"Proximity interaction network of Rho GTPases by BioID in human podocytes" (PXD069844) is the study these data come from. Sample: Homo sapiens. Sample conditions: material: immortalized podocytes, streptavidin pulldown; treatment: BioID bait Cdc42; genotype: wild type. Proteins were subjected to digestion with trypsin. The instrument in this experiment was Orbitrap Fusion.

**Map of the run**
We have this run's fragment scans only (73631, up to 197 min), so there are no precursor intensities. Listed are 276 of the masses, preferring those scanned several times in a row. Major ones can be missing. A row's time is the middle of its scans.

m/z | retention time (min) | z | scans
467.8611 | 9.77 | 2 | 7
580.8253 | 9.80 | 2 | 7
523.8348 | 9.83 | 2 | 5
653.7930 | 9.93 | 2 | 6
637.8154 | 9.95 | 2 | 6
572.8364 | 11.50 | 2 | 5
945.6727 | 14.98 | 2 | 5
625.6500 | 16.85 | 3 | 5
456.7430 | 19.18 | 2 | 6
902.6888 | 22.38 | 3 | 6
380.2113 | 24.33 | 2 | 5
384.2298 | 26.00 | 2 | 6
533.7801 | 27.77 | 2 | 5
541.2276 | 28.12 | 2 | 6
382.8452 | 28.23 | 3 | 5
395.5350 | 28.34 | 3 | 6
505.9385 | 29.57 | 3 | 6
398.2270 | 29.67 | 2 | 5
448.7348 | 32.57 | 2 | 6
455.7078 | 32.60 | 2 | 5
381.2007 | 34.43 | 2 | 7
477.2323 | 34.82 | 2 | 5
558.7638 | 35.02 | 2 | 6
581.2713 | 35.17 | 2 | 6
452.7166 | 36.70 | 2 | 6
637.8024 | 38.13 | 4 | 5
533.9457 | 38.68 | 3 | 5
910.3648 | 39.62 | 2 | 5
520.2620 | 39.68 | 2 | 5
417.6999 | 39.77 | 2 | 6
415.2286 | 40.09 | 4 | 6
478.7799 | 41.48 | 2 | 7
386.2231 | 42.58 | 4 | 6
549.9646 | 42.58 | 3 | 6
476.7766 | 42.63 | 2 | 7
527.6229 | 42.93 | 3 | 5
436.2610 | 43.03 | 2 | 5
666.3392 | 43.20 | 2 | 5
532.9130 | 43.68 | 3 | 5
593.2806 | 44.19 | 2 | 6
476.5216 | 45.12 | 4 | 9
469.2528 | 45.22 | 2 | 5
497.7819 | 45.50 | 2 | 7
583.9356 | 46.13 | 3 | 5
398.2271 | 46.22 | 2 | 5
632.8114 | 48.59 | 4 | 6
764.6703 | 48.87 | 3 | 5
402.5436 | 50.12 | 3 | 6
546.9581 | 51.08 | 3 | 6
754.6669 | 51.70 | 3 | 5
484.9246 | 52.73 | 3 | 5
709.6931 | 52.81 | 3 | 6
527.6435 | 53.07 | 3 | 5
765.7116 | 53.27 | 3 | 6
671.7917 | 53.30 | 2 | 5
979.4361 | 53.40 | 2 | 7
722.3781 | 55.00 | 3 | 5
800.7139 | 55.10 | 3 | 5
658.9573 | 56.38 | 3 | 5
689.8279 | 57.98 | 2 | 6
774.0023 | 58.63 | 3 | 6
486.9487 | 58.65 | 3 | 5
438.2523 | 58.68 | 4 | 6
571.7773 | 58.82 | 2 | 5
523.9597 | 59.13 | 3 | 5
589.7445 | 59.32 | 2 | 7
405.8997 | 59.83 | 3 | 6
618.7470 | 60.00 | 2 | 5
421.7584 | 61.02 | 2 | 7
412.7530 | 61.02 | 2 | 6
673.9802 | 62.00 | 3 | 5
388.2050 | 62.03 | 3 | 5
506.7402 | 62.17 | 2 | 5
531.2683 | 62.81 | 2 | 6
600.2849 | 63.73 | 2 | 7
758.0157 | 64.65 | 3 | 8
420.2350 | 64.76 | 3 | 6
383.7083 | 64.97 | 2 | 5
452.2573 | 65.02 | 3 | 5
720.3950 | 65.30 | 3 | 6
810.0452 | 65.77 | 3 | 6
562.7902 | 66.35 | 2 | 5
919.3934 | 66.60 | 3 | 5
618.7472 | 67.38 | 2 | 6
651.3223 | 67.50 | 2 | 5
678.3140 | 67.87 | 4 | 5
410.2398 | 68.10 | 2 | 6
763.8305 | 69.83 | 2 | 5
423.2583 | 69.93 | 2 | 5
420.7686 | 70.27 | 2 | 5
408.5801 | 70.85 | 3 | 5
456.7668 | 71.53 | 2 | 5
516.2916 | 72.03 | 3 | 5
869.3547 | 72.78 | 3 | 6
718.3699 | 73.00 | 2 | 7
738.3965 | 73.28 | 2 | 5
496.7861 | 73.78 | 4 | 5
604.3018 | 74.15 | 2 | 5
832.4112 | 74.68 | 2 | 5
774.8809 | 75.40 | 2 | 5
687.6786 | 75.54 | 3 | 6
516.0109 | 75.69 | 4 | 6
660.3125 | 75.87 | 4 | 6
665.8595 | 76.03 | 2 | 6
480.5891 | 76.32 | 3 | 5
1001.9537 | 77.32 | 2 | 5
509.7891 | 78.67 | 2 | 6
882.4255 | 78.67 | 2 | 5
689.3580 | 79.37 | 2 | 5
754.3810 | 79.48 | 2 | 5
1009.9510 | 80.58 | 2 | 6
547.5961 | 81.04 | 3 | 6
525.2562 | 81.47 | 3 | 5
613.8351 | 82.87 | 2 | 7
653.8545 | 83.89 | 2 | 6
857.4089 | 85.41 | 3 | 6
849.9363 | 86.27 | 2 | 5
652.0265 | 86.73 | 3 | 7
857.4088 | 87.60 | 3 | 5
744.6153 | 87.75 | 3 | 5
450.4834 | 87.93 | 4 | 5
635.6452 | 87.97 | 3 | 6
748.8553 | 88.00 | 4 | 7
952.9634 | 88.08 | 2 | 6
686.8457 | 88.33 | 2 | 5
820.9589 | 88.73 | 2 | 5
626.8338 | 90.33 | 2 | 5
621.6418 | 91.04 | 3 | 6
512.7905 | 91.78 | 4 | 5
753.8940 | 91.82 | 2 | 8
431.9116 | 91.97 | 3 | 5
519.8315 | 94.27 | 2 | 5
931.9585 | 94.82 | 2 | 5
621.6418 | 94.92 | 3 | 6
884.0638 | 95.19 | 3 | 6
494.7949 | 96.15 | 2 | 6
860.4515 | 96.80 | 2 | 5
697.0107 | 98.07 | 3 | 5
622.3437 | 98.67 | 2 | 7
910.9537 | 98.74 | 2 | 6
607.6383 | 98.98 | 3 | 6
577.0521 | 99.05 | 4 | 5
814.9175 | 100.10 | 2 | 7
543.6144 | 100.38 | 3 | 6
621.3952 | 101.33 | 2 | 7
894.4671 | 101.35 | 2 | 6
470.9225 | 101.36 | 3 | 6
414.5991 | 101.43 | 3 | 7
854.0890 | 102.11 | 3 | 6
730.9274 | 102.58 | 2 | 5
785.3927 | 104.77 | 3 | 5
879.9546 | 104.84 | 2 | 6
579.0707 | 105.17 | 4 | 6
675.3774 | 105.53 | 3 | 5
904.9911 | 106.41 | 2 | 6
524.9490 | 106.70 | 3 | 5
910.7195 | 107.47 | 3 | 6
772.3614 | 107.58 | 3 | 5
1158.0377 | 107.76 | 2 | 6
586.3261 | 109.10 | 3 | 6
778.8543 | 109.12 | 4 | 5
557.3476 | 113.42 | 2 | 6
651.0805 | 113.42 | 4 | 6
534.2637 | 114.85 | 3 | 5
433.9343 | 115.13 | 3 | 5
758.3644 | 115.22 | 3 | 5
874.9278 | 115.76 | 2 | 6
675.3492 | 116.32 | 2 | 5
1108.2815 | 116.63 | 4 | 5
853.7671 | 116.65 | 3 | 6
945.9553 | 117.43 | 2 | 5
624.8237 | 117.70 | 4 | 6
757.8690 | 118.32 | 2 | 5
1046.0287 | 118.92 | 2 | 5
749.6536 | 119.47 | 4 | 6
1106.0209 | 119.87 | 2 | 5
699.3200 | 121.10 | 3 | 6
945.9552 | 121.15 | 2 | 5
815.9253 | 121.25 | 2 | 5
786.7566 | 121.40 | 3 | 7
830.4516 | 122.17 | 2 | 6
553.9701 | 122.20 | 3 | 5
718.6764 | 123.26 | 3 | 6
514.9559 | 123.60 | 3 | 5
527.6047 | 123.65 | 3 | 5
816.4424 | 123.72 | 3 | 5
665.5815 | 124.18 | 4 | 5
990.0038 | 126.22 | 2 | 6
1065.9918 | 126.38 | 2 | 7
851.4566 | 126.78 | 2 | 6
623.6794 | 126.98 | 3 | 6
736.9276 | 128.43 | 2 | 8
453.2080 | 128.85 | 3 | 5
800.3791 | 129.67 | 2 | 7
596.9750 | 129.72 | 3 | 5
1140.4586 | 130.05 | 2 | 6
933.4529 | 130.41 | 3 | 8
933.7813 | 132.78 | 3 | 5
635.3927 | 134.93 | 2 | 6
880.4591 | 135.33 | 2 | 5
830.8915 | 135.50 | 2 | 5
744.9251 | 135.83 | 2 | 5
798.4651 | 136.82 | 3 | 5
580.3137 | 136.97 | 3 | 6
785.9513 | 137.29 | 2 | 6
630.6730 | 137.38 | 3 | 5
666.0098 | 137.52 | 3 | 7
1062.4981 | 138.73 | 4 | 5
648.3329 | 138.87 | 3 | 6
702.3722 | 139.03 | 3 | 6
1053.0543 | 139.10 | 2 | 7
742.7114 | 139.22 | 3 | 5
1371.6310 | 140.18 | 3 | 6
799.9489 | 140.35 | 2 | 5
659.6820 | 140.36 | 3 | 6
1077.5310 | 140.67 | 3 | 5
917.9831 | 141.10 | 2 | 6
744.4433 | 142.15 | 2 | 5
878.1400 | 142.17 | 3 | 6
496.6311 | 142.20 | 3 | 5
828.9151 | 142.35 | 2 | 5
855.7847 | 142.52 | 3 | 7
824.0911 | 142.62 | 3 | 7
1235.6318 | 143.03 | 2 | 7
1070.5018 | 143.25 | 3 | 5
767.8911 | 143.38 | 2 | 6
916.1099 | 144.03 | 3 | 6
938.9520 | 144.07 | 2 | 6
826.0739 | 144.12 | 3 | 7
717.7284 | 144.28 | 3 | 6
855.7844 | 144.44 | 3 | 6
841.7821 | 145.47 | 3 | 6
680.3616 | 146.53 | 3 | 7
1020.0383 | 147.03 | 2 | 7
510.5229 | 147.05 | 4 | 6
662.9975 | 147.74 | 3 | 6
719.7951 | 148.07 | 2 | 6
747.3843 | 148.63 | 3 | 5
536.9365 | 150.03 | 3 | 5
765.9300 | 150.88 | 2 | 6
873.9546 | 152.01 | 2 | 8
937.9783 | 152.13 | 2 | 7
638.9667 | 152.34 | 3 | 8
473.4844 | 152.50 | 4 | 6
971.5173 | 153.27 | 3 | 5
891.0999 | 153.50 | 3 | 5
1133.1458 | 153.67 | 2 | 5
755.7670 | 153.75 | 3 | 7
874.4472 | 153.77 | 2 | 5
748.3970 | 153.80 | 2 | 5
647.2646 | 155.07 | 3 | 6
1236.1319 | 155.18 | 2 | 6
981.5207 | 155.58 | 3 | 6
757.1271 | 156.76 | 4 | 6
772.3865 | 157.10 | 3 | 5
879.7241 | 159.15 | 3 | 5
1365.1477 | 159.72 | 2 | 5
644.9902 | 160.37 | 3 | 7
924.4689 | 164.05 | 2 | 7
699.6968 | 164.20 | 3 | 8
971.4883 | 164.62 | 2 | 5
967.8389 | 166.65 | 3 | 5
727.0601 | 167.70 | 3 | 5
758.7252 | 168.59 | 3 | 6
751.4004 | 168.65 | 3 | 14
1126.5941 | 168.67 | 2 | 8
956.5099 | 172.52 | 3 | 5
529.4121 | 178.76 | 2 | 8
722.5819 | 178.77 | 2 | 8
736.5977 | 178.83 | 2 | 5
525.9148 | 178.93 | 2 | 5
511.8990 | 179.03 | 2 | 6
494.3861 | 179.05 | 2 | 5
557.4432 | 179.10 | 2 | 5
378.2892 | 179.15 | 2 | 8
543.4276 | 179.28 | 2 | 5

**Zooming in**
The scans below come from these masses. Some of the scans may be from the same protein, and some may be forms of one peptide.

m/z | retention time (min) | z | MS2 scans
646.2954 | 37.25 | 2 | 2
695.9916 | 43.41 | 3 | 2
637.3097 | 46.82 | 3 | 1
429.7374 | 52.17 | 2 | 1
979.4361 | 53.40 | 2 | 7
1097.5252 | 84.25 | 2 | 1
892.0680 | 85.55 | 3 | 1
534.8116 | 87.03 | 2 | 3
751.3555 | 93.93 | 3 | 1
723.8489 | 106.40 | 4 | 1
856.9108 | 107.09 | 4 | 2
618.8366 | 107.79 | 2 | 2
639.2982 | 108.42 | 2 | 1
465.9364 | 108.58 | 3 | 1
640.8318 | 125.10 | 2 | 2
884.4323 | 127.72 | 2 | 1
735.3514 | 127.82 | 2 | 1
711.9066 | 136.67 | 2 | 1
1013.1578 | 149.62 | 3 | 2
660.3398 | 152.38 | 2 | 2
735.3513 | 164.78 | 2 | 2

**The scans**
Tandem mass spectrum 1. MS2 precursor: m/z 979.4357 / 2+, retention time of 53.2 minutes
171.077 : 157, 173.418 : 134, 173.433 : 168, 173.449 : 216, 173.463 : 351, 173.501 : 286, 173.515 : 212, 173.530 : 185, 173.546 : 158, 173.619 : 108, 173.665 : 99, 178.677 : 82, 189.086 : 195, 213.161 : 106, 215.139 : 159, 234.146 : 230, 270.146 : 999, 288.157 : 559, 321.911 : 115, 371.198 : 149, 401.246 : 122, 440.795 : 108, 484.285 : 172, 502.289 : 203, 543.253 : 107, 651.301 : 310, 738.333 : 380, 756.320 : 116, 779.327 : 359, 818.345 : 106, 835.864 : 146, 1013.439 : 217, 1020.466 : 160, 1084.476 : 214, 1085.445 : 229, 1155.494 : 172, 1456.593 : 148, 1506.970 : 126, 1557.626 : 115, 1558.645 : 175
Identified fragments:
| m/z | ion |
|---|---|
| 234.146 | y2 |
| 651.301 | y6 |
| 738.333 | y7 |
| 1013.439 | y9 |
| 1084.476 | y10 |
| 1155.494 | y11 |
| 1456.593 | y14 |
| 1557.626 | y15 |
| 779.327 | y15++ |
| 835.864 | y16++ |
| 189.086 | b2 |
| 288.157 | b3 |
| 401.246 | b4 |
| 502.289 | b5 |
| 1020.466 | y10-CH4SO |
| 171.077 | b2-H2O |
| 270.146 | b3-H2O |
| 484.285 | b5-H2O |
| 213.161 | internal VL |
| 215.139 | internal LT |
Rank 1: STVLTN[Deamidated]GEAAM[Oxidation]QSSNSESK
Assignment confidence: 95%
Protein: ATP-dependent RNA helicase DDX18 (DDX18, Q9NVP1)

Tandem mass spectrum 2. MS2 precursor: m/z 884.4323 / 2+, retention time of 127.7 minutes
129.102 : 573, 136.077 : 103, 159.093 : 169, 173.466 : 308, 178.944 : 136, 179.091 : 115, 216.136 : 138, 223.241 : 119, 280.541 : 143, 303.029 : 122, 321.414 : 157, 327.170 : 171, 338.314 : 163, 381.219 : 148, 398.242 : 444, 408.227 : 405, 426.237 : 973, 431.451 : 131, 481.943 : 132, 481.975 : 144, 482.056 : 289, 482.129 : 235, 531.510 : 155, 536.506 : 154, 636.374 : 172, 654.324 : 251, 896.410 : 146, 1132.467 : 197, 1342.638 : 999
Identified fragments:
| m/z | ion |
|---|---|
| 654.324 | y5 |
| 1342.638 | y11 |
| 327.170 | b3 |
| 426.237 | b4 |
| 636.374 | b6 |
| 129.102 | y1-H2O |
| 216.136 | y2-H2O |
| 408.227 | b4-H2O |
| 398.242 | a4 |
| 159.093 | Imm-W |
Rank 1: [Gln->pyro-Glu]-QSKVPLSEFDFSWSK
Assignment confidence: 90%
Protein: ATP-dependent RNA helicase DDX18 (DDX18, Q9NVP1)

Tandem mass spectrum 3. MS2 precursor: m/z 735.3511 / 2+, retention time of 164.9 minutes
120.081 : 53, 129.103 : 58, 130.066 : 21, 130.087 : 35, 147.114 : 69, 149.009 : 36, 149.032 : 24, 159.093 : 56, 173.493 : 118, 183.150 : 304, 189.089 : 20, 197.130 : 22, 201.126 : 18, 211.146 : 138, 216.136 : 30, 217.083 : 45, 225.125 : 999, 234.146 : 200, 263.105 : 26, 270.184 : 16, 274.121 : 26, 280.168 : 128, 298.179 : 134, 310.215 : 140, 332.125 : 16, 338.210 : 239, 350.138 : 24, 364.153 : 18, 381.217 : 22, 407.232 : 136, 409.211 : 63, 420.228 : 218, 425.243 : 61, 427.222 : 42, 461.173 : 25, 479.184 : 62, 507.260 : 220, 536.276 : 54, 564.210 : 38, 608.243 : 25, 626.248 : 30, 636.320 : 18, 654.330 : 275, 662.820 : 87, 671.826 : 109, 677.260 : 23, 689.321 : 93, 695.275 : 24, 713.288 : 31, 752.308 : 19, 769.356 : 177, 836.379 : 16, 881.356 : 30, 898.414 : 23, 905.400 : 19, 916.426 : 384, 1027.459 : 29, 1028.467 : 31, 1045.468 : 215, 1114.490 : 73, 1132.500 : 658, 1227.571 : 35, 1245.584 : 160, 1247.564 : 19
Identified fragments:
| m/z | ion |
|---|---|
| 147.114 | y1 |
| 234.146 | y2 |
| 420.228 | y3 |
| 507.260 | y4 |
| 654.330 | y5 |
| 769.356 | y6 |
| 916.426 | y7 |
| 1045.468 | y8 |
| 1132.500 | y9 |
| 1245.584 | y10 |
| 671.826 | y11++ |
| 225.125 | b2 |
| 338.210 | b3 |
| 425.243 | b4 |
| 129.103 | y1-H2O |
| 130.087 | y1-NH3 |
| 216.136 | y2-H2O |
| 636.320 | y5-H2O |
| 898.414 | y7-H2O |
| 1027.459 | y8-H2O |
| 1114.490 | y9-H2O |
| 1227.571 | y10-H2O |
| 662.820 | y11-H2O++ |
| 407.232 | b4-H2O |
| 536.276 | b5-H2O |
| 197.130 | a2 |
| 310.215 | a3 |
| 183.150 | internal PL-CO |
| 189.089 | internal SE-CO |
| 201.126 | internal LS |
| 211.146 | internal PL |
| 217.083 | internal SE |
| 263.105 | internal FD |
| 274.121 | internal SW |
| 280.168 | internal PLS-H2O |
| 298.179 | internal PLS |
| 332.125 | internal DFS-H2O |
| 350.138 | internal DFS |
| 364.153 | internal SEF |
| 427.222 | internal PLSE |
| 689.321 | internal PLSEFD |
| 120.081 | Imm-F |
| 159.093 | Imm-W |
| 1028.467 | y8-H2O isotope |
Rank 1: [Formyl]-VPLSEFDFSWSK
Assignment confidence: 85%
Protein: ATP-dependent RNA helicase DDX18 (DDX18, Q9NVP1)

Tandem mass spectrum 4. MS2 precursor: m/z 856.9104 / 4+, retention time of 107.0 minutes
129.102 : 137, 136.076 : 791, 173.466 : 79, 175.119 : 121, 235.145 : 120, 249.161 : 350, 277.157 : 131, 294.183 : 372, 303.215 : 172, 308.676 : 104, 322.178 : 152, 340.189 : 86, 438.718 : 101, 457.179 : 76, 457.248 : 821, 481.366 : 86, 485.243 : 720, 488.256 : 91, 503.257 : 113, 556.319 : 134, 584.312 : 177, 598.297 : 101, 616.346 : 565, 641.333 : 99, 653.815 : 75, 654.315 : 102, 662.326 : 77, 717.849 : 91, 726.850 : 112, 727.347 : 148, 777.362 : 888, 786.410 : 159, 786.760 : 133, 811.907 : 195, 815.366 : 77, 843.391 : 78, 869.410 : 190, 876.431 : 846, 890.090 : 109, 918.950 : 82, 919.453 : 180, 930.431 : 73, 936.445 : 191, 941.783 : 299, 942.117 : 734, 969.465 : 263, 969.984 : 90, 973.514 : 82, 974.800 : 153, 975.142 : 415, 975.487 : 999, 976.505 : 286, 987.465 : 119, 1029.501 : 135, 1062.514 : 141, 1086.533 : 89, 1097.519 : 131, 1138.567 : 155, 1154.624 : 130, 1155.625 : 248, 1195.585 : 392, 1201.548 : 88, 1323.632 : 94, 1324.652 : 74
Identified fragments:
| m/z | ion |
|---|---|
| 175.119 | y1 |
| 303.215 | y2 |
| 616.346 | y5 |
| 308.676 | y5++ |
| 777.362 | y6 |
| 876.431 | y7 |
| 438.718 | y7++ |
| 975.487 | y8 |
| 488.256 | y8++ |
| 1138.567 | y9 |
| 1195.585 | y10 |
| 598.297 | y10++ |
| 1323.632 | y11 |
| 662.326 | y11++ |
| 726.850 | y12++ |
| 811.907 | y14++ |
| 869.410 | y15++ |
| 918.950 | y16++ |
| 969.465 | y17++ |
| 1097.519 | y20++ |
| 941.783 | y26+++ |
| 974.800 | y27+++ |
| 340.189 | b3 |
| 503.257 | b4 |
| 930.431 | b18++ |
| 1324.652 | b25++ |
| 653.815 | y11-NH3++ |
| 717.849 | y12-H2O++ |
| 322.178 | b3-H2O |
| 485.243 | b4-H2O |
| 584.312 | b5-H2O |
| 641.333 | b6-H2O |
| 249.161 | internal LY-CO |
| 277.157 | internal LY |
| 136.076 | Imm-Y |
| 654.315 | y11-NH3++ isotope |
| 727.347 | y12++ isotope |
| 919.453 | y16++ isotope |
| 942.117 | y26+++ isotope |
| 975.142 | y27+++ isotope |
Rank 1: EPLYVGVDDDKANATVDGLEQGYVVC[Carboxymethyl]PSEKR
Assignment confidence: 99%
Protein: ATP-dependent RNA helicase DDX18 (DDX18, Q9NVP1)

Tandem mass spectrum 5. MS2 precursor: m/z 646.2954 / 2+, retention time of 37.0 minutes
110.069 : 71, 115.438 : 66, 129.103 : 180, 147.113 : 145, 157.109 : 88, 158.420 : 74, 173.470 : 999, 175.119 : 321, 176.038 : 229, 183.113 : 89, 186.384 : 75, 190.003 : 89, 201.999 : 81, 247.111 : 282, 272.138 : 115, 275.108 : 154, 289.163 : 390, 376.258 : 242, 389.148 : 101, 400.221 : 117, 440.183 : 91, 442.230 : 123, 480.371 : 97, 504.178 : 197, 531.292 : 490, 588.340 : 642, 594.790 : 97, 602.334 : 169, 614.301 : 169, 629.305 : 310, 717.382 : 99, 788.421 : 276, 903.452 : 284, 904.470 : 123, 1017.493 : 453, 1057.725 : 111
Identified fragments:
| m/z | ion |
|---|---|
| 147.113 | y1 |
| 376.258 | y3 |
| 588.340 | y5 |
| 717.382 | y6 |
| 788.421 | y7 |
| 903.452 | y8 |
| 1017.493 | y9 |
| 176.038 | b1 |
| 275.108 | b2 |
| 389.148 | b3 |
| 504.178 | b4 |
| 129.103 | y1-H2O |
| 440.183 | b4-CH4SO |
| 247.111 | a2 |
| 614.301 | precursor-CH4SO++ |
| 442.230 | internal PDTK |
Rank 1: [Formyl]-M[Oxidation]VNDAEPDTKK
Assignment confidence: 90%
Protein: ATP-dependent RNA helicase DDX18 (DDX18, Q9NVP1)

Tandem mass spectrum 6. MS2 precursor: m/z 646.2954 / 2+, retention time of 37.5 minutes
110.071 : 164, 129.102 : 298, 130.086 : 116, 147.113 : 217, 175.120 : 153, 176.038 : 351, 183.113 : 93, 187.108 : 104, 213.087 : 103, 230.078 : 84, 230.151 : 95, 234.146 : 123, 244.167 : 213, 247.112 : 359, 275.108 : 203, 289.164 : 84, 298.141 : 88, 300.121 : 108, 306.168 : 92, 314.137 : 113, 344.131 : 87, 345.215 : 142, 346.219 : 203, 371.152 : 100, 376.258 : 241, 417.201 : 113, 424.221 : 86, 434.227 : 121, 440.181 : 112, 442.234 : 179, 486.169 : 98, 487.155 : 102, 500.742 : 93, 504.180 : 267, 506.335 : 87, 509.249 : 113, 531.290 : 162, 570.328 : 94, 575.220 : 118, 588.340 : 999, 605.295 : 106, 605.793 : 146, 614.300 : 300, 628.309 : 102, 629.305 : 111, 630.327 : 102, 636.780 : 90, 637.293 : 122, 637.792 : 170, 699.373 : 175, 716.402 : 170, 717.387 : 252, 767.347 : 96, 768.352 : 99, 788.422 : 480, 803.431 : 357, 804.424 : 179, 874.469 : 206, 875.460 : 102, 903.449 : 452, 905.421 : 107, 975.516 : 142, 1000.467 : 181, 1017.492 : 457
The same precursor as scan 5 and at about the same time. Shared peaks include scan 5's b4, y1, y3, y5, y6, y7, y8 and y9.
Identified fragments:
| m/z | ion |
|---|---|
| 147.113 | y1 |
| 376.258 | y3 |
| 588.340 | y5 |
| 717.387 | y6 |
| 788.422 | y7 |
| 903.449 | y8 |
| 1017.492 | y9 |
| 509.249 | y9++ |
| 176.038 | b1 |
| 275.108 | b2 |
| 504.180 | b4 |
| 575.220 | b5 |
| 129.102 | y1-H2O |
| 130.086 | y1-NH3 |
| 570.328 | y5-H2O |
| 699.373 | y6-H2O |
| 1000.467 | y9-NH3 |
| 440.181 | b4-CH4SO |
| 486.169 | b4-H2O |
| 487.155 | b4-NH3 |
| 247.112 | a2 |
| 614.300 | precursor-CH4SO++ |
| 637.293 | precursor-H2O++ |
| 637.792 | precursor-NH3++ |
| 213.087 | internal PD |
| 230.078 | internal ND |
| 230.151 | internal TK |
| 298.141 | internal AEP |
| 314.137 | internal PDT |
| 442.234 | internal PDTK |
Rank 1: [Formyl]-M[Oxidation]VNDAEPDTKK
Assignment confidence: 90%
Protein: ATP-dependent RNA helicase DDX18 (DDX18, Q9NVP1)

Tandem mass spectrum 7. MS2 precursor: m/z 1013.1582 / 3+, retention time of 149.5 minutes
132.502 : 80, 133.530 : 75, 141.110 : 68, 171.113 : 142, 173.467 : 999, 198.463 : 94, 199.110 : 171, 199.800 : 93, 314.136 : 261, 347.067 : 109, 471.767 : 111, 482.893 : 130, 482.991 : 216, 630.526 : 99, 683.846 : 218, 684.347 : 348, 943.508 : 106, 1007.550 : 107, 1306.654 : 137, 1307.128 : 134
Identified fragments:
| m/z | ion |
|---|---|
| 471.767 | y7++ |
| 683.846 | y11++ |
| 199.110 | b2 |
| 314.136 | b3 |
| 1307.128 | b22++ |
| 171.113 | a2 |
| 684.347 | y11++ isotope |
Rank 1: [Formyl]-GLDIPEVDWIVQYDPPDDPKEYIHR
Assignment confidence: 35%
Protein: ATP-dependent RNA helicase DDX18 (DDX18, Q9NVP1), if the peptide is right

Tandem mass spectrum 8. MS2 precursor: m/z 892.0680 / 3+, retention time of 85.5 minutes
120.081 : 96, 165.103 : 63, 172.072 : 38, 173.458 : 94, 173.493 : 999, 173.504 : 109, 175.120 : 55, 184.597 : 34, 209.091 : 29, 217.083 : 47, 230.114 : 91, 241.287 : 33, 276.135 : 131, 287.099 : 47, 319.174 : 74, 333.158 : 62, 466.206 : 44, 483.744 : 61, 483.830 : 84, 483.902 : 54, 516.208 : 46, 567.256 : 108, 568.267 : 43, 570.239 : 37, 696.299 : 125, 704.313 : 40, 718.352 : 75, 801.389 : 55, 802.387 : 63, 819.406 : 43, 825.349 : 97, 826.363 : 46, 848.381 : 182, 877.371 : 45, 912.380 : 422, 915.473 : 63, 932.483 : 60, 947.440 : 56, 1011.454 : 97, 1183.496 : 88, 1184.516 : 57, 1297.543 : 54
Identified fragments:
| m/z | ion |
|---|---|
| 175.120 | y1 |
| 319.174 | y3 |
| 466.206 | y4 |
| 567.256 | y5 |
| 696.299 | y6 |
| 825.349 | y7 |
| 912.380 | y8 |
| 1011.454 | y9 |
| 1183.496 | y11 |
| 1297.543 | y12 |
| 276.135 | b2 |
| 333.158 | b3 |
| 718.352 | b7 |
| 819.406 | b8 |
| 932.483 | b9 |
| 848.381 | y8-CH4SO |
| 801.389 | b8-H2O |
| 802.387 | b8-NH3 |
| 915.473 | b9-NH3 |
| 172.072 | internal NG |
| 217.083 | internal SE |
| 230.114 | internal TQ |
| 287.099 | internal NGD |
| 120.081 | Imm-F |
Rank 1: FQGASNLTLSETQNGDVSEETM[Oxidation]GSR
Assignment confidence: 99%
Protein: ATP-dependent RNA helicase DDX18 (DDX18, Q9NVP1)

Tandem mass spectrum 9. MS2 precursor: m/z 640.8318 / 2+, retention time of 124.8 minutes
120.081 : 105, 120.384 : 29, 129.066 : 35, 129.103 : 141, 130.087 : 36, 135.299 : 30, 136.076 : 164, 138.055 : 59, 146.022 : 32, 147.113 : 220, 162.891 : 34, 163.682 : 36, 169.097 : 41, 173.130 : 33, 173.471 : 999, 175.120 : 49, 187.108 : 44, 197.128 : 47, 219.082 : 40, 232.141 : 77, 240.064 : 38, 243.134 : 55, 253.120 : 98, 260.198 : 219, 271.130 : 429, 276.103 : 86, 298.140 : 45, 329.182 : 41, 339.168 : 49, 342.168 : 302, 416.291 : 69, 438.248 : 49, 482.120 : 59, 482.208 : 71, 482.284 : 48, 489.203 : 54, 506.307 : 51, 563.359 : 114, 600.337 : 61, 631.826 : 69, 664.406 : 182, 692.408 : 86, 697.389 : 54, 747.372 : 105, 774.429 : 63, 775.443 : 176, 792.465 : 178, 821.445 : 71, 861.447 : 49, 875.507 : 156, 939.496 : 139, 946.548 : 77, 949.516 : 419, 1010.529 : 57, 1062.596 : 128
Identified fragments:
| m/z | ion |
|---|---|
| 147.113 | y1 |
| 260.198 | y2 |
| 416.291 | y4 |
| 563.359 | y5 |
| 664.406 | y6 |
| 792.465 | y7 |
| 939.496 | y8 |
| 271.130 | b2 |
| 342.168 | b3 |
| 489.203 | b4 |
| 129.103 | y1-H2O |
| 130.087 | y1-NH3 |
| 775.443 | y7-NH3 |
| 875.507 | y8-CH4SO |
| 253.120 | b2-H2O |
| 243.134 | a2 |
| 631.826 | precursor-H2O++ |
| 219.082 | internal AM[Oxidation] |
| 276.103 | internal M[Oxidation]Q |
| 120.081 | Imm-F |
Rank 1: [Formyl]-ELAM[Oxidation]QTFGVLK
Assignment confidence: 85%
Protein: ATP-dependent RNA helicase DDX18 (DDX18, Q9NVP1)

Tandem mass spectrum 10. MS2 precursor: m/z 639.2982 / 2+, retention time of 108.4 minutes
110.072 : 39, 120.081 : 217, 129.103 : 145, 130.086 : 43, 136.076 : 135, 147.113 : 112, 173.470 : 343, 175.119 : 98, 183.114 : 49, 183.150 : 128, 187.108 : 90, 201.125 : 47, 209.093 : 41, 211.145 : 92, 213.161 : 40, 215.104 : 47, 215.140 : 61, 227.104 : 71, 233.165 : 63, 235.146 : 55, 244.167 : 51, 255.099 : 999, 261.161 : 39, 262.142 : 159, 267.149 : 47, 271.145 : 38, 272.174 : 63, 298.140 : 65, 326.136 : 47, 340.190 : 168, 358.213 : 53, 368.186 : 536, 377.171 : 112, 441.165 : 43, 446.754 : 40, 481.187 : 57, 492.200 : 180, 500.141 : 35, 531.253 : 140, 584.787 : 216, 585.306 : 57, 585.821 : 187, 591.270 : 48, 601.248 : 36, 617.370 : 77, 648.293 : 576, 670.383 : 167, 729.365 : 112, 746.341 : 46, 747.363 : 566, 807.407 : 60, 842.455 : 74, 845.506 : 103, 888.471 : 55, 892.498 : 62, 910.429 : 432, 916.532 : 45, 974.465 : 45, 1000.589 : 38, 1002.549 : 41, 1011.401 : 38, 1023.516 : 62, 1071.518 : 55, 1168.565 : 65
Identified fragments:
| m/z | ion |
|---|---|
| 147.113 | y1 |
| 262.142 | y2 |
| 377.171 | y3 |
| 492.200 | y4 |
| 591.270 | y5 |
| 648.293 | y6 |
| 747.363 | y7 |
| 910.429 | y8 |
| 1023.516 | y9 |
| 255.099 | b2 |
| 368.186 | b3 |
| 531.253 | b4 |
| 129.103 | y1-H2O |
| 130.086 | y1-NH3 |
| 227.104 | a2 |
| 340.190 | a3 |
| 183.150 | internal PL-CO |
| 187.108 | internal VD-CO |
| 211.145 | internal PL |
| 215.104 | internal VD |
| 136.076 | Imm-Y |
Rank 1: [Formyl]-EPLYVGVDDDK
Assignment confidence: 90%
Protein: ATP-dependent RNA helicase DDX18 (DDX18, Q9NVP1)

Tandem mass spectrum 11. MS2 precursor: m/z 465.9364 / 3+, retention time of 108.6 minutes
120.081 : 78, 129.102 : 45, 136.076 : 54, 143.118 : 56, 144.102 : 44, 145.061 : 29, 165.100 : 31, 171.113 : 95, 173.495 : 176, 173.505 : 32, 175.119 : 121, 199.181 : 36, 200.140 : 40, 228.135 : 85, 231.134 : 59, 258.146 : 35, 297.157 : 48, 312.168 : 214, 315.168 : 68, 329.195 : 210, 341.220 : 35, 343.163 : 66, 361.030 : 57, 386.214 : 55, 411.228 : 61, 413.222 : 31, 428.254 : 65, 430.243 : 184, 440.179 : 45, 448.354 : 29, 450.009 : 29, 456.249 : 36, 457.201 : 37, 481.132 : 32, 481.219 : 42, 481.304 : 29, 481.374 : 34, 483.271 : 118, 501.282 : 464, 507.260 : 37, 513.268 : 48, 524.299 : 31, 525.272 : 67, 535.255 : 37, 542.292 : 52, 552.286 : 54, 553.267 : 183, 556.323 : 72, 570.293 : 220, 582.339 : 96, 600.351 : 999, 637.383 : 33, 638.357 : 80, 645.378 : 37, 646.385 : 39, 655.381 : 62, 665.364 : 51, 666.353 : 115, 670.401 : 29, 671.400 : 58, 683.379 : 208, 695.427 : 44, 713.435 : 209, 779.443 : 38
Identified fragments:
| m/z | ion |
|---|---|
| 175.119 | y1 |
| 329.195 | y3 |
| 165.100 | y3++ |
| 430.243 | y4 |
| 501.282 | y5 |
| 600.351 | y6 |
| 713.435 | y7 |
| 171.113 | b2 |
| 343.163 | b4 |
| 456.249 | b5 |
| 570.293 | b6 |
| 683.379 | b7 |
| 312.168 | y3-NH3 |
| 413.222 | y4-NH3 |
| 483.271 | y5-H2O |
| 582.339 | y6-H2O |
| 695.427 | y7-H2O |
| 552.286 | b6-H2O |
| 553.267 | b6-NH3 |
| 665.364 | b7-H2O |
| 666.353 | b7-NH3 |
| 779.443 | b8-NH3 |
| 143.118 | a2 |
| 258.146 | a3 |
| 315.168 | a4 |
| 428.254 | a5 |
| 655.381 | a7 |
| 200.140 | internal IN-CO |
| 228.135 | internal IN |
| 341.220 | internal INI |
Rank 1: LGN[Deamidated]GINIIVATPGR
Assignment confidence: 98%
Protein: ATP-dependent RNA helicase DDX18 (DDX18, Q9NVP1)

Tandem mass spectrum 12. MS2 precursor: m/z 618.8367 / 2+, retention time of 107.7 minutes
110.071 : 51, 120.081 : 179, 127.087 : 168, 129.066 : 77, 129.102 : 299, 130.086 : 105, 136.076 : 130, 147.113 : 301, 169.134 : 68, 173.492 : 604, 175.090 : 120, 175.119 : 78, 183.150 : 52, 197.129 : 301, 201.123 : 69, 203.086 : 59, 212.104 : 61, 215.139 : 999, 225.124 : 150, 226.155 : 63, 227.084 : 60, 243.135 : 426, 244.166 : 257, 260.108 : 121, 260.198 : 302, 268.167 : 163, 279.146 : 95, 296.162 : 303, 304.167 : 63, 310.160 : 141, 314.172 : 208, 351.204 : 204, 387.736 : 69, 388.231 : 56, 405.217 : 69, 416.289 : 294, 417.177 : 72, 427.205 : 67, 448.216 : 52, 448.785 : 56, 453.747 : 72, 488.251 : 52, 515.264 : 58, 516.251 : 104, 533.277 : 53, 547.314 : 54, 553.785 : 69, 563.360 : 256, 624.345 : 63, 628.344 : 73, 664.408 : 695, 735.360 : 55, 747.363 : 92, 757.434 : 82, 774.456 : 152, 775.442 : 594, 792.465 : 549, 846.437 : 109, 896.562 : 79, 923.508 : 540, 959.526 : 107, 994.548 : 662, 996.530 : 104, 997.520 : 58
Relative to scan 9, this peptide measures about 43.99 Da lighter. Shared peaks include that scan's y1, y2, y4, y5, y6 and y7.
Identified fragments:
| m/z | ion |
|---|---|
| 147.113 | y1 |
| 260.198 | y2 |
| 416.289 | y4 |
| 563.360 | y5 |
| 664.408 | y6 |
| 792.465 | y7 |
| 923.508 | y8 |
| 994.548 | y9 |
| 243.135 | b2 |
| 314.172 | b3 |
| 129.102 | y1-H2O |
| 130.086 | y1-NH3 |
| 774.456 | y7-H2O |
| 775.442 | y7-NH3 |
| 387.736 | y7-H2O++ |
| 453.747 | y8-NH3++ |
| 225.124 | b2-H2O |
| 296.162 | b3-H2O |
| 427.205 | b4-H2O |
| 215.139 | a2 |
| 175.090 | internal AM-CO |
| 203.086 | internal AM |
| 260.108 | internal MQ |
| 304.167 | internal FGV |
| 405.217 | internal TFGV |
| 120.081 | Imm-F |
Rank 1: ELAMQTFGVLK
Assignment confidence: 99%
Protein: ATP-dependent RNA helicase DDX18 (DDX18, Q9NVP1)

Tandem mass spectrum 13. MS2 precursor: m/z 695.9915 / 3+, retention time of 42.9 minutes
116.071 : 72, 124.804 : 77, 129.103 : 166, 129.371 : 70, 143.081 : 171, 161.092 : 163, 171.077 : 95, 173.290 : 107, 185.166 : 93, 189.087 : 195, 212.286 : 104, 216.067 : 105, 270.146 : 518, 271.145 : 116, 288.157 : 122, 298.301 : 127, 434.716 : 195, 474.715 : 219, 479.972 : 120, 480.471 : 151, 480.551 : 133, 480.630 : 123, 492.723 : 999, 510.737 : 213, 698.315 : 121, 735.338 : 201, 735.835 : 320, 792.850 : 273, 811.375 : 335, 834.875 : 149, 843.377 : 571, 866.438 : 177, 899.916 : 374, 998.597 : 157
Against scan 1, this peptide measures about 128.10 Da heavier. Recurring here: scan 1's b2 and b3. Shifted by that mass, divided by the ion's charge: that scan's y7 to 866.438 (y8 here), y15++ to 843.377 (y16++ here), y16++ to 899.916 (y17++ here).
Identified fragments:
| m/z | ion |
|---|---|
| 866.438 | y8 |
| 735.338 | y14++ |
| 792.850 | y15++ |
| 843.377 | y16++ |
| 899.916 | y17++ |
| 189.087 | b2 |
| 288.157 | b3 |
| 129.103 | y1-H2O |
| 698.315 | y13-NH3++ |
| 811.375 | y16-CH4SO++ |
| 834.875 | y16-NH3++ |
| 171.077 | b2-H2O |
| 270.146 | b3-H2O |
| 161.092 | a2 |
| 735.835 | y14++ isotope |
Rank 1: STVLTN[Deamidated]GEAAM[Oxidation]QSSNSESKK
Assignment confidence: 90%
Protein: ATP-dependent RNA helicase DDX18 (DDX18, Q9NVP1)

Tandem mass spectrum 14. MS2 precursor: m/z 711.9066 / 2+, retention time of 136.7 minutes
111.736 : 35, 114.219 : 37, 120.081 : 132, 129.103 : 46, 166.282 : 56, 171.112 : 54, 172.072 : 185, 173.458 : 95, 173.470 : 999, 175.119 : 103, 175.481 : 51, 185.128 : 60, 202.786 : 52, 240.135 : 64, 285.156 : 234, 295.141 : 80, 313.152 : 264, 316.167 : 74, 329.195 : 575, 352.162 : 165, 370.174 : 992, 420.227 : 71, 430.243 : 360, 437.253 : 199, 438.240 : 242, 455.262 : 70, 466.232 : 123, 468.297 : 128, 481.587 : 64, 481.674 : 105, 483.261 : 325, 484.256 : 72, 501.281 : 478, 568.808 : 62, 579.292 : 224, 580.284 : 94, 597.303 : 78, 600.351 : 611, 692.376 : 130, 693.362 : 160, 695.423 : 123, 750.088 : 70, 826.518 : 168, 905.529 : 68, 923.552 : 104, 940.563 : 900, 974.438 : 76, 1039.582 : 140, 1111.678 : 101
Identified fragments:
| m/z | ion |
|---|---|
| 175.119 | y1 |
| 329.195 | y3 |
| 430.243 | y4 |
| 501.281 | y5 |
| 600.351 | y6 |
| 826.518 | y8 |
| 940.563 | y9 |
| 313.152 | b3 |
| 370.174 | b4 |
| 483.261 | b5 |
| 597.303 | b6 |
| 484.256 | y5-NH3 |
| 695.423 | y7-H2O |
| 295.141 | b3-H2O |
| 352.162 | b4-H2O |
| 466.232 | b5-NH3 |
| 579.292 | b6-H2O |
| 692.376 | b7-H2O |
| 693.362 | b7-NH3 |
| 171.112 | a2 |
| 285.156 | a3 |
| 455.262 | a5 |
| 172.072 | internal GN |
Rank 1: [Formyl]-LGNGINIIVATPGR
Assignment confidence: 45%
Protein: ATP-dependent RNA helicase DDX18 (DDX18, Q9NVP1), if the peptide is right

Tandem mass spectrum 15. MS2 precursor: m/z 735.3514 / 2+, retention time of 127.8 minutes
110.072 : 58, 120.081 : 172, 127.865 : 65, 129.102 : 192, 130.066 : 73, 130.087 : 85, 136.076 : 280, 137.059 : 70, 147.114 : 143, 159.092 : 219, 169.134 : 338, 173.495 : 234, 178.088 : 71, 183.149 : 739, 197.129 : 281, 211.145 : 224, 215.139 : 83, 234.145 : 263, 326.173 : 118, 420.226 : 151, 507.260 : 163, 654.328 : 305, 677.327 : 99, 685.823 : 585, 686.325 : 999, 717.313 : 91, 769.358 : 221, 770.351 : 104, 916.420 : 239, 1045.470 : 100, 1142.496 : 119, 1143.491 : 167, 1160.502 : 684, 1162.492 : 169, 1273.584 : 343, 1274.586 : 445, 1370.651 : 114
The same precursor as scan 3, but 37 min earlier. A modification may sit on another residue here, which would move the fragments between the two sites. Recurring here: that scan's y1, y2, y3, y4, y5, y6, y7 and y8.
Identified fragments:
| m/z | ion |
|---|---|
| 147.114 | y1 |
| 234.145 | y2 |
| 420.226 | y3 |
| 507.260 | y4 |
| 654.328 | y5 |
| 769.358 | y6 |
| 916.420 | y7 |
| 1045.470 | y8 |
| 1160.502 | y9 |
| 1273.584 | y10 |
| 1370.651 | y11 |
| 685.823 | y11++ |
| 197.129 | b2 |
| 129.102 | y1-H2O |
| 130.087 | y1-NH3 |
| 1142.496 | y9-H2O |
| 169.134 | a2 |
| 183.149 | internal PL-CO |
| 211.145 | internal PL |
| 326.173 | internal PLS[Formyl] |
| 717.313 | internal PLS[Formyl]EFD |
| 120.081 | Imm-F |
| 159.092 | Imm-W |
| 1143.491 | y9-H2O isotope |
| 1274.586 | y10 isotope |
Rank 1: VPLS[Formyl]EFDFSWSK
Assignment confidence: 90%
Protein: ATP-dependent RNA helicase DDX18 (DDX18, Q9NVP1)

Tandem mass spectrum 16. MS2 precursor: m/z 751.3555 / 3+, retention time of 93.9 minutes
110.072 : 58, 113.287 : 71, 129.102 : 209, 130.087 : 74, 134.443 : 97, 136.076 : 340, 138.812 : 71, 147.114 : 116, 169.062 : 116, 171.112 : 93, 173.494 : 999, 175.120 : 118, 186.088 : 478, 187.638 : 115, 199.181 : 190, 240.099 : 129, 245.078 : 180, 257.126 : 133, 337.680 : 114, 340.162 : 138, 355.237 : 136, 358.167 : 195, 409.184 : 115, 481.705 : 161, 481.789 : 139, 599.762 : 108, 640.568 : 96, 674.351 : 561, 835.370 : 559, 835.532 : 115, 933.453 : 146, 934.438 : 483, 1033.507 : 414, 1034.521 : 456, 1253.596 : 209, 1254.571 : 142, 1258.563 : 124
Identified fragments:
| m/z | ion |
|---|---|
| 175.120 | y1 |
| 674.351 | y5 |
| 337.680 | y5++ |
| 835.370 | y6 |
| 934.438 | y7 |
| 1033.507 | y8 |
| 1253.596 | y10 |
| 186.088 | b2 |
| 257.126 | b3 |
| 358.167 | b4 |
| 409.184 | y6-H2O++ |
| 169.062 | b2-NH3 |
| 240.099 | b3-NH3 |
| 340.162 | b4-H2O |
| 171.112 | internal GL |
| 136.076 | Imm-Y |
Rank 1: ANATVDGLEQGYVVC[Carboxymethyl]PSEK[Carboxymethyl]R
Assignment confidence: 35%
Protein: ATP-dependent RNA helicase DDX18 (DDX18, Q9NVP1), if the peptide is right

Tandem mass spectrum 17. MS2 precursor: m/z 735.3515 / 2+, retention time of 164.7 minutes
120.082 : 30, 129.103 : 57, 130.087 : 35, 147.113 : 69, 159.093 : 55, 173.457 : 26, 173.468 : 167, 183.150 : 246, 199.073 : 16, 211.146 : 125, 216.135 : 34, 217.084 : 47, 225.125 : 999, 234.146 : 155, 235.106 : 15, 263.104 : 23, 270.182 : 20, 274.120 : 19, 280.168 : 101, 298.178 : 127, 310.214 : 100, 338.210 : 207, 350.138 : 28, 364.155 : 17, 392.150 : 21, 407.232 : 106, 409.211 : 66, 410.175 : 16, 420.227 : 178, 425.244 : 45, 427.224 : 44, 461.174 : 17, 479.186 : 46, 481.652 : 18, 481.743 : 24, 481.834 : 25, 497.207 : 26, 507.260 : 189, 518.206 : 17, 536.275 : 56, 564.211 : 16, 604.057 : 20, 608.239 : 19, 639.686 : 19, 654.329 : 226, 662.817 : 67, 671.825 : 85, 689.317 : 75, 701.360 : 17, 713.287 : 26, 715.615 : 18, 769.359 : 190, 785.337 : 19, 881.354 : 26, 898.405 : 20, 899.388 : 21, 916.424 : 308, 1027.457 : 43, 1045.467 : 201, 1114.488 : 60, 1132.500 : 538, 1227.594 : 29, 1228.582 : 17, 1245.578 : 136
The same precursor as scan 15, but 37 min later. A modification may sit on another residue here, which would move the fragments between the two sites. Shared peaks include that scan's y1, y2, y3, y4, y5, y6, y7 and y8.
Identified fragments:
| m/z | ion |
|---|---|
| 147.113 | y1 |
| 234.146 | y2 |
| 420.227 | y3 |
| 507.260 | y4 |
| 654.329 | y5 |
| 769.359 | y6 |
| 916.424 | y7 |
| 1045.467 | y8 |
| 1132.500 | y9 |
| 1245.578 | y10 |
| 671.825 | y11++ |
| 225.125 | b2 |
| 338.210 | b3 |
| 425.244 | b4 |
| 701.360 | b6 |
| 129.103 | y1-H2O |
| 130.087 | y1-NH3 |
| 216.135 | y2-H2O |
| 898.405 | y7-H2O |
| 1027.457 | y8-H2O |
| 1114.488 | y9-H2O |
| 662.817 | y11-H2O++ |
| 407.232 | b4-H2O |
| 536.275 | b5-H2O |
| 310.214 | a3 |
| 183.150 | internal PL-CO |
| 199.073 | internal SE-H2O |
| 211.146 | internal PL |
| 217.084 | internal SE |
| 263.104 | internal FD |
| 274.120 | internal SW |
| 280.168 | internal PLS-H2O |
| 298.178 | internal PLS |
| 350.138 | internal DFS |
| 364.155 | internal SEF |
| 392.150 | internal EFD |
| 410.175 | internal FDF |
| 427.224 | internal PLSE |
| 497.207 | internal FDFS |
| 689.317 | internal PLSEFD |
| 120.082 | Imm-F |
| 159.093 | Imm-W |
Rank 1: [Formyl]-VPLSEFDFSWSK
Assignment confidence: 85%
Protein: ATP-dependent RNA helicase DDX18 (DDX18, Q9NVP1)

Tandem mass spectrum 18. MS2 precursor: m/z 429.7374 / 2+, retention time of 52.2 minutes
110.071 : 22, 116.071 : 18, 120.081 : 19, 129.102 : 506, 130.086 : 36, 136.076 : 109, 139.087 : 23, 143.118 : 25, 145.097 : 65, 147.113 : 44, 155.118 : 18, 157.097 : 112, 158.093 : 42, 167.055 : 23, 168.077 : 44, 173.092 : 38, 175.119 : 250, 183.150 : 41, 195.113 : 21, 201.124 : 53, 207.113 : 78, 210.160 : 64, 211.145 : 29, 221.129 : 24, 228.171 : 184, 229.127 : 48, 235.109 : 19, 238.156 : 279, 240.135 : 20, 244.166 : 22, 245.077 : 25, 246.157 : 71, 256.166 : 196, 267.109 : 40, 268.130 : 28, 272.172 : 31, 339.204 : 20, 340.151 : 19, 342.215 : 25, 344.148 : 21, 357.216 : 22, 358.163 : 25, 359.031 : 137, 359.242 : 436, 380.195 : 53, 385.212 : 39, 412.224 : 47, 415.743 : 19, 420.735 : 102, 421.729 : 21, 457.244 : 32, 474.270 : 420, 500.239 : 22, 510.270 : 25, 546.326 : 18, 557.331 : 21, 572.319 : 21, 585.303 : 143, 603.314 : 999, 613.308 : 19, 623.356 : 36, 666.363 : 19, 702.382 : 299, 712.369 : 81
Identified fragments:
| m/z | ion |
|---|---|
| 175.119 | y1 |
| 246.157 | y2 |
| 359.242 | y3 |
| 474.270 | y4 |
| 603.314 | y5 |
| 702.382 | y6 |
| 157.097 | b1 |
| 256.166 | b2 |
| 385.212 | b3 |
| 500.239 | b4 |
| 158.093 | y1-NH3 |
| 229.127 | y2-NH3 |
| 342.215 | y3-NH3 |
| 457.244 | y4-NH3 |
| 585.303 | y5-H2O |
| 238.156 | b2-H2O |
| 129.102 | a1 |
| 228.171 | a2 |
| 357.216 | a3 |
| 420.735 | precursor-H2O++ |
| 245.077 | internal ED |
| 340.151 | internal EDL-H2O |
| 344.148 | internal VED |
| 358.163 | internal EDL |
Rank 1: [Formyl]-KVEDLAR
Assignment confidence: 75%
Close rivals: K[Formyl]VEDLAR (15%)
Protein: ATP-dependent RNA helicase DDX18 (DDX18, Q9NVP1)

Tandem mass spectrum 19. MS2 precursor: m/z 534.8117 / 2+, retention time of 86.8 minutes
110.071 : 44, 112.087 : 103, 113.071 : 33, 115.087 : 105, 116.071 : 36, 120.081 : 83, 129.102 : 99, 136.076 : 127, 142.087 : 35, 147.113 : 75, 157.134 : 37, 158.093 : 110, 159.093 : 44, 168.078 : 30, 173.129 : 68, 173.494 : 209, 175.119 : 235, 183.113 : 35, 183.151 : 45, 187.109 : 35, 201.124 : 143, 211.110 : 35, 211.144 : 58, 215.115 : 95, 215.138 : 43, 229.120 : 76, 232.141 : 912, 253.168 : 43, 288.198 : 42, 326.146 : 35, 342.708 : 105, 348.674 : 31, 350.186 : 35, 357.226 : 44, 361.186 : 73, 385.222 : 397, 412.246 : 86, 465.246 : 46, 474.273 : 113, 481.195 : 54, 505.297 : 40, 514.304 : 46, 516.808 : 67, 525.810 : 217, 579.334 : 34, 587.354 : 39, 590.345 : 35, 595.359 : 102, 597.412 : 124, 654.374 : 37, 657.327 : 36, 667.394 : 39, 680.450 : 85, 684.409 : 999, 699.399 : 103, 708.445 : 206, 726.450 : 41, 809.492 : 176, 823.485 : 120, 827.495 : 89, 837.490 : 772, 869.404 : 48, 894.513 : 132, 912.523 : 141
Identified fragments:
| m/z | ion |
|---|---|
| 175.119 | y1 |
| 232.141 | y2 |
| 361.186 | y3 |
| 474.273 | y4 |
| 587.354 | y5 |
| 684.409 | y6 |
| 342.708 | y6++ |
| 229.120 | b2 |
| 385.222 | b3 |
| 595.359 | b5 |
| 708.445 | b6 |
| 837.490 | b7 |
| 894.513 | b8 |
| 158.093 | y1-NH3 |
| 215.115 | y2-NH3 |
| 823.485 | y7-NH3 |
| 412.246 | y7-NH3++ |
| 211.110 | b2-H2O |
| 465.246 | b4-NH3 |
| 201.124 | a2 |
| 357.226 | a3 |
| 680.450 | a6 |
| 809.492 | a7 |
| 525.810 | precursor-H2O++ |
| 183.151 | internal PL-CO |
| 211.144 | internal PL |
| 112.087 | Imm-R-NH3 |
Rank 1: [Formyl]-SIRPLLEGR
Assignment confidence: 80%
Close rivals: S[Formyl]IRPLLEGR (5%)
Protein: ATP-dependent RNA helicase DDX18 (DDX18, Q9NVP1)

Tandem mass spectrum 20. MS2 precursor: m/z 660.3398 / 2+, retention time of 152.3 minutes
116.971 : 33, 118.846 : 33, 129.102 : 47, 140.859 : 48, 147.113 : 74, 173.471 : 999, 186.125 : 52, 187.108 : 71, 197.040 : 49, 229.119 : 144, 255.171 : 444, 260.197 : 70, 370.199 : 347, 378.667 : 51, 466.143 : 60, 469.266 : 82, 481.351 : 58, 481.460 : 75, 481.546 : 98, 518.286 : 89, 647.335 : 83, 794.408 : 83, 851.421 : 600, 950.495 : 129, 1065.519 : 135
Identified fragments:
| m/z | ion |
|---|---|
| 147.113 | y1 |
| 260.197 | y2 |
| 518.286 | y4 |
| 647.335 | y5 |
| 794.408 | y6 |
| 851.421 | y7 |
| 950.495 | y8 |
| 1065.519 | y9 |
| 255.171 | b2 |
| 370.199 | b3 |
| 469.266 | b4 |
| 129.102 | y1-H2O |
| 229.119 | internal LD |
Rank 1: [Formyl]-ILDVGFEEELK
Assignment confidence: 85%
Protein: ATP-dependent RNA helicase DDX18 (DDX18, Q9NVP1)

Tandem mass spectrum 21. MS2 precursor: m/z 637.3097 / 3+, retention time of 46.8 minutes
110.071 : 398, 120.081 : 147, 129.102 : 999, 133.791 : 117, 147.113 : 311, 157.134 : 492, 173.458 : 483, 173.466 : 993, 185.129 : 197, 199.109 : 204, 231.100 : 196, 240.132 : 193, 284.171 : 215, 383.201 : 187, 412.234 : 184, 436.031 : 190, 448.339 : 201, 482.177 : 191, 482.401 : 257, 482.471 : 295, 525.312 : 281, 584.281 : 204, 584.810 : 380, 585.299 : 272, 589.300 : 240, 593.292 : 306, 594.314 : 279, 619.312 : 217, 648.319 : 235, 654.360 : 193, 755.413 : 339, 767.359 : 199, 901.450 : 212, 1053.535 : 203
Identified fragments:
| m/z | ion |
|---|---|
| 147.113 | y1 |
| 284.171 | y2 |
| 412.234 | y3 |
| 525.312 | y4 |
| 654.360 | y5 |
| 755.413 | y6 |
| 185.129 | b2 |
| 589.300 | b5 |
| 129.102 | y1-H2O |
| 1053.535 | y9-CH4SO |
| 157.134 | a2 |
| 110.071 | Imm-H |
| 120.081 | Imm-F |
Rank 1: AIKEM[Oxidation]GFTNM[Oxidation]TEIQHK
Assignment confidence: 99%
Protein: ATP-dependent RNA helicase DDX18 (DDX18, Q9NVP1)

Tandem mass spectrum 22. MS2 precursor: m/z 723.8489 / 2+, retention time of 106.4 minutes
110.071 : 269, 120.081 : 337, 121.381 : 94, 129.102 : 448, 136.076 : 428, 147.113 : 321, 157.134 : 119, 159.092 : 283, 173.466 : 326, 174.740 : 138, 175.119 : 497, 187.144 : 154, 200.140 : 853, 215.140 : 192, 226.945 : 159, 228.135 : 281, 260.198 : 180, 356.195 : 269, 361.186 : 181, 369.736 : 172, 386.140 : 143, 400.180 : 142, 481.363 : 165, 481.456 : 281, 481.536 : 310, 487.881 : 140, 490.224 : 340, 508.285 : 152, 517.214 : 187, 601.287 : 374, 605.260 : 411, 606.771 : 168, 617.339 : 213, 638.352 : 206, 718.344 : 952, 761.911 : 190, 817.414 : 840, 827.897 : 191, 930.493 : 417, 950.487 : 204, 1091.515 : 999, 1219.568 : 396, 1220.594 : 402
Identified fragments:
| m/z | ion |
|---|---|
| 175.119 | y1 |
| 361.186 | y3 |
| 490.224 | y4 |
| 605.260 | y5 |
| 718.344 | y6 |
| 817.414 | y7 |
| 930.493 | y8 |
| 1091.515 | y9 |
| 1219.568 | y10 |
| 228.135 | b2 |
| 356.195 | b3 |
| 517.214 | b4 |
| 601.287 | y10-H2O++ |
| 200.140 | a2 |
Rank 1: NLQC[Carboxymethyl]LVIDEADR
Assignment confidence: 99%
Protein: ATP-dependent RNA helicase DDX18 (DDX18, Q9NVP1)

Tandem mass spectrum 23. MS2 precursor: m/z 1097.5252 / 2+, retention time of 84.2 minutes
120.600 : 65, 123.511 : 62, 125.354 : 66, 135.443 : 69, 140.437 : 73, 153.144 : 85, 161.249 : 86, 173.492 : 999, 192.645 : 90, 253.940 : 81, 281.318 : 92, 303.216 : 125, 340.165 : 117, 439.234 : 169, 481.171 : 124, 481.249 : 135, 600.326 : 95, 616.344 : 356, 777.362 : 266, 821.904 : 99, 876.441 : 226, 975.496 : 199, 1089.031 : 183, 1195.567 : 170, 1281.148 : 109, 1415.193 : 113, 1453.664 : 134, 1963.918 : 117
Against scan 4, this peptide measures about 1230.58 Da lighter. Shared peaks include that scan's y2, y5, y6, y7, y8 and y10.
Identified fragments:
| m/z | ion |
|---|---|
| 303.216 | y2 |
| 616.344 | y5 |
| 777.362 | y6 |
| 876.441 | y7 |
| 975.496 | y8 |
| 1195.567 | y10 |
| 340.165 | b4-H2O |
| 439.234 | b5-H2O |
| 1089.031 | precursor-NH3++ |
Rank 1: ANATVDGLEQGYVVC[Carboxymethyl]PSEKR
Assignment confidence: 90%
Protein: ATP-dependent RNA helicase DDX18 (DDX18, Q9NVP1)

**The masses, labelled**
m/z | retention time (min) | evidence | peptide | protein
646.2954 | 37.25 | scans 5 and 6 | [Formyl]-M[Oxidation]VNDAEPDTKK | DDX18
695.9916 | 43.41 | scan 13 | STVLTN[Deamidated]GEAAM[Oxidation]QSSNSESKK | DDX18
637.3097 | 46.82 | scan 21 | AIKEM[Oxidation]GFTNM[Oxidation]TEIQHK | DDX18
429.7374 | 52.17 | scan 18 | [Formyl]-KVEDLAR (site uncertain) | DDX18
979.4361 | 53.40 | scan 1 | STVLTN[Deamidated]GEAAM[Oxidation]QSSNSESK | DDX18
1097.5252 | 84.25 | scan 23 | ANATVDGLEQGYVVC[Carboxymethyl]PSEKR | DDX18
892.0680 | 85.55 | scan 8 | FQGASNLTLSETQNGDVSEETM[Oxidation]GSR | DDX18
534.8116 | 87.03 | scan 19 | [Formyl]-SIRPLLEGR (site uncertain) | DDX18
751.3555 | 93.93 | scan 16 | ANATVDGLEQGYVVC[Carboxymethyl]PSEK[Carboxymethyl]R (only a guess) | DDX18, if the peptide is right
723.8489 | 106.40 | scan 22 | NLQC[Carboxymethyl]LVIDEADR | DDX18
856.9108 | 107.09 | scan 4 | EPLYVGVDDDKANATVDGLEQGYVVC[Carboxymethyl]PSEKR | DDX18
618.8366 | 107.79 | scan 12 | ELAMQTFGVLK | DDX18
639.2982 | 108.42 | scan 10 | [Formyl]-EPLYVGVDDDK | DDX18
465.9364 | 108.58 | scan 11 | LGN[Deamidated]GINIIVATPGR | DDX18
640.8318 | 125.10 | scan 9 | [Formyl]-ELAM[Oxidation]QTFGVLK | DDX18
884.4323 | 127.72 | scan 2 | [Gln->pyro-Glu]-QSKVPLSEFDFSWSK | DDX18
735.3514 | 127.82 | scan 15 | VPLS[Formyl]EFDFSWSK | DDX18
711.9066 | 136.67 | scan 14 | [Formyl]-LGNGINIIVATPGR (only a guess) | DDX18, if the peptide is right
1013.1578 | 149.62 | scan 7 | [Formyl]-GLDIPEVDWIVQYDPPDDPKEYIHR (only a guess) | DDX18, if the peptide is right
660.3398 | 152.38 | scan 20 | [Formyl]-ILDVGFEEELK | DDX18
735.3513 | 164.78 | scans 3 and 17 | [Formyl]-VPLSEFDFSWSK | DDX18

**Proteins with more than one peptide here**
- Scans 1, 2, 3, 4, 5, 6, 8, 9, 10, 11, 12, 13, 15, 17, 18, 19, 20, 21, 22 and 23: 16 peptides of ATP-dependent RNA helicase DDX18 (DDX18, Q9NVP1). These scans cover residues 27-51, 90-109, 117-127, 193-217, 262-272, 298-311, 326-348, 370-376, 382-412 and 543-557 of its 670 residues. Scans 7, 14 and 16 may belong here too.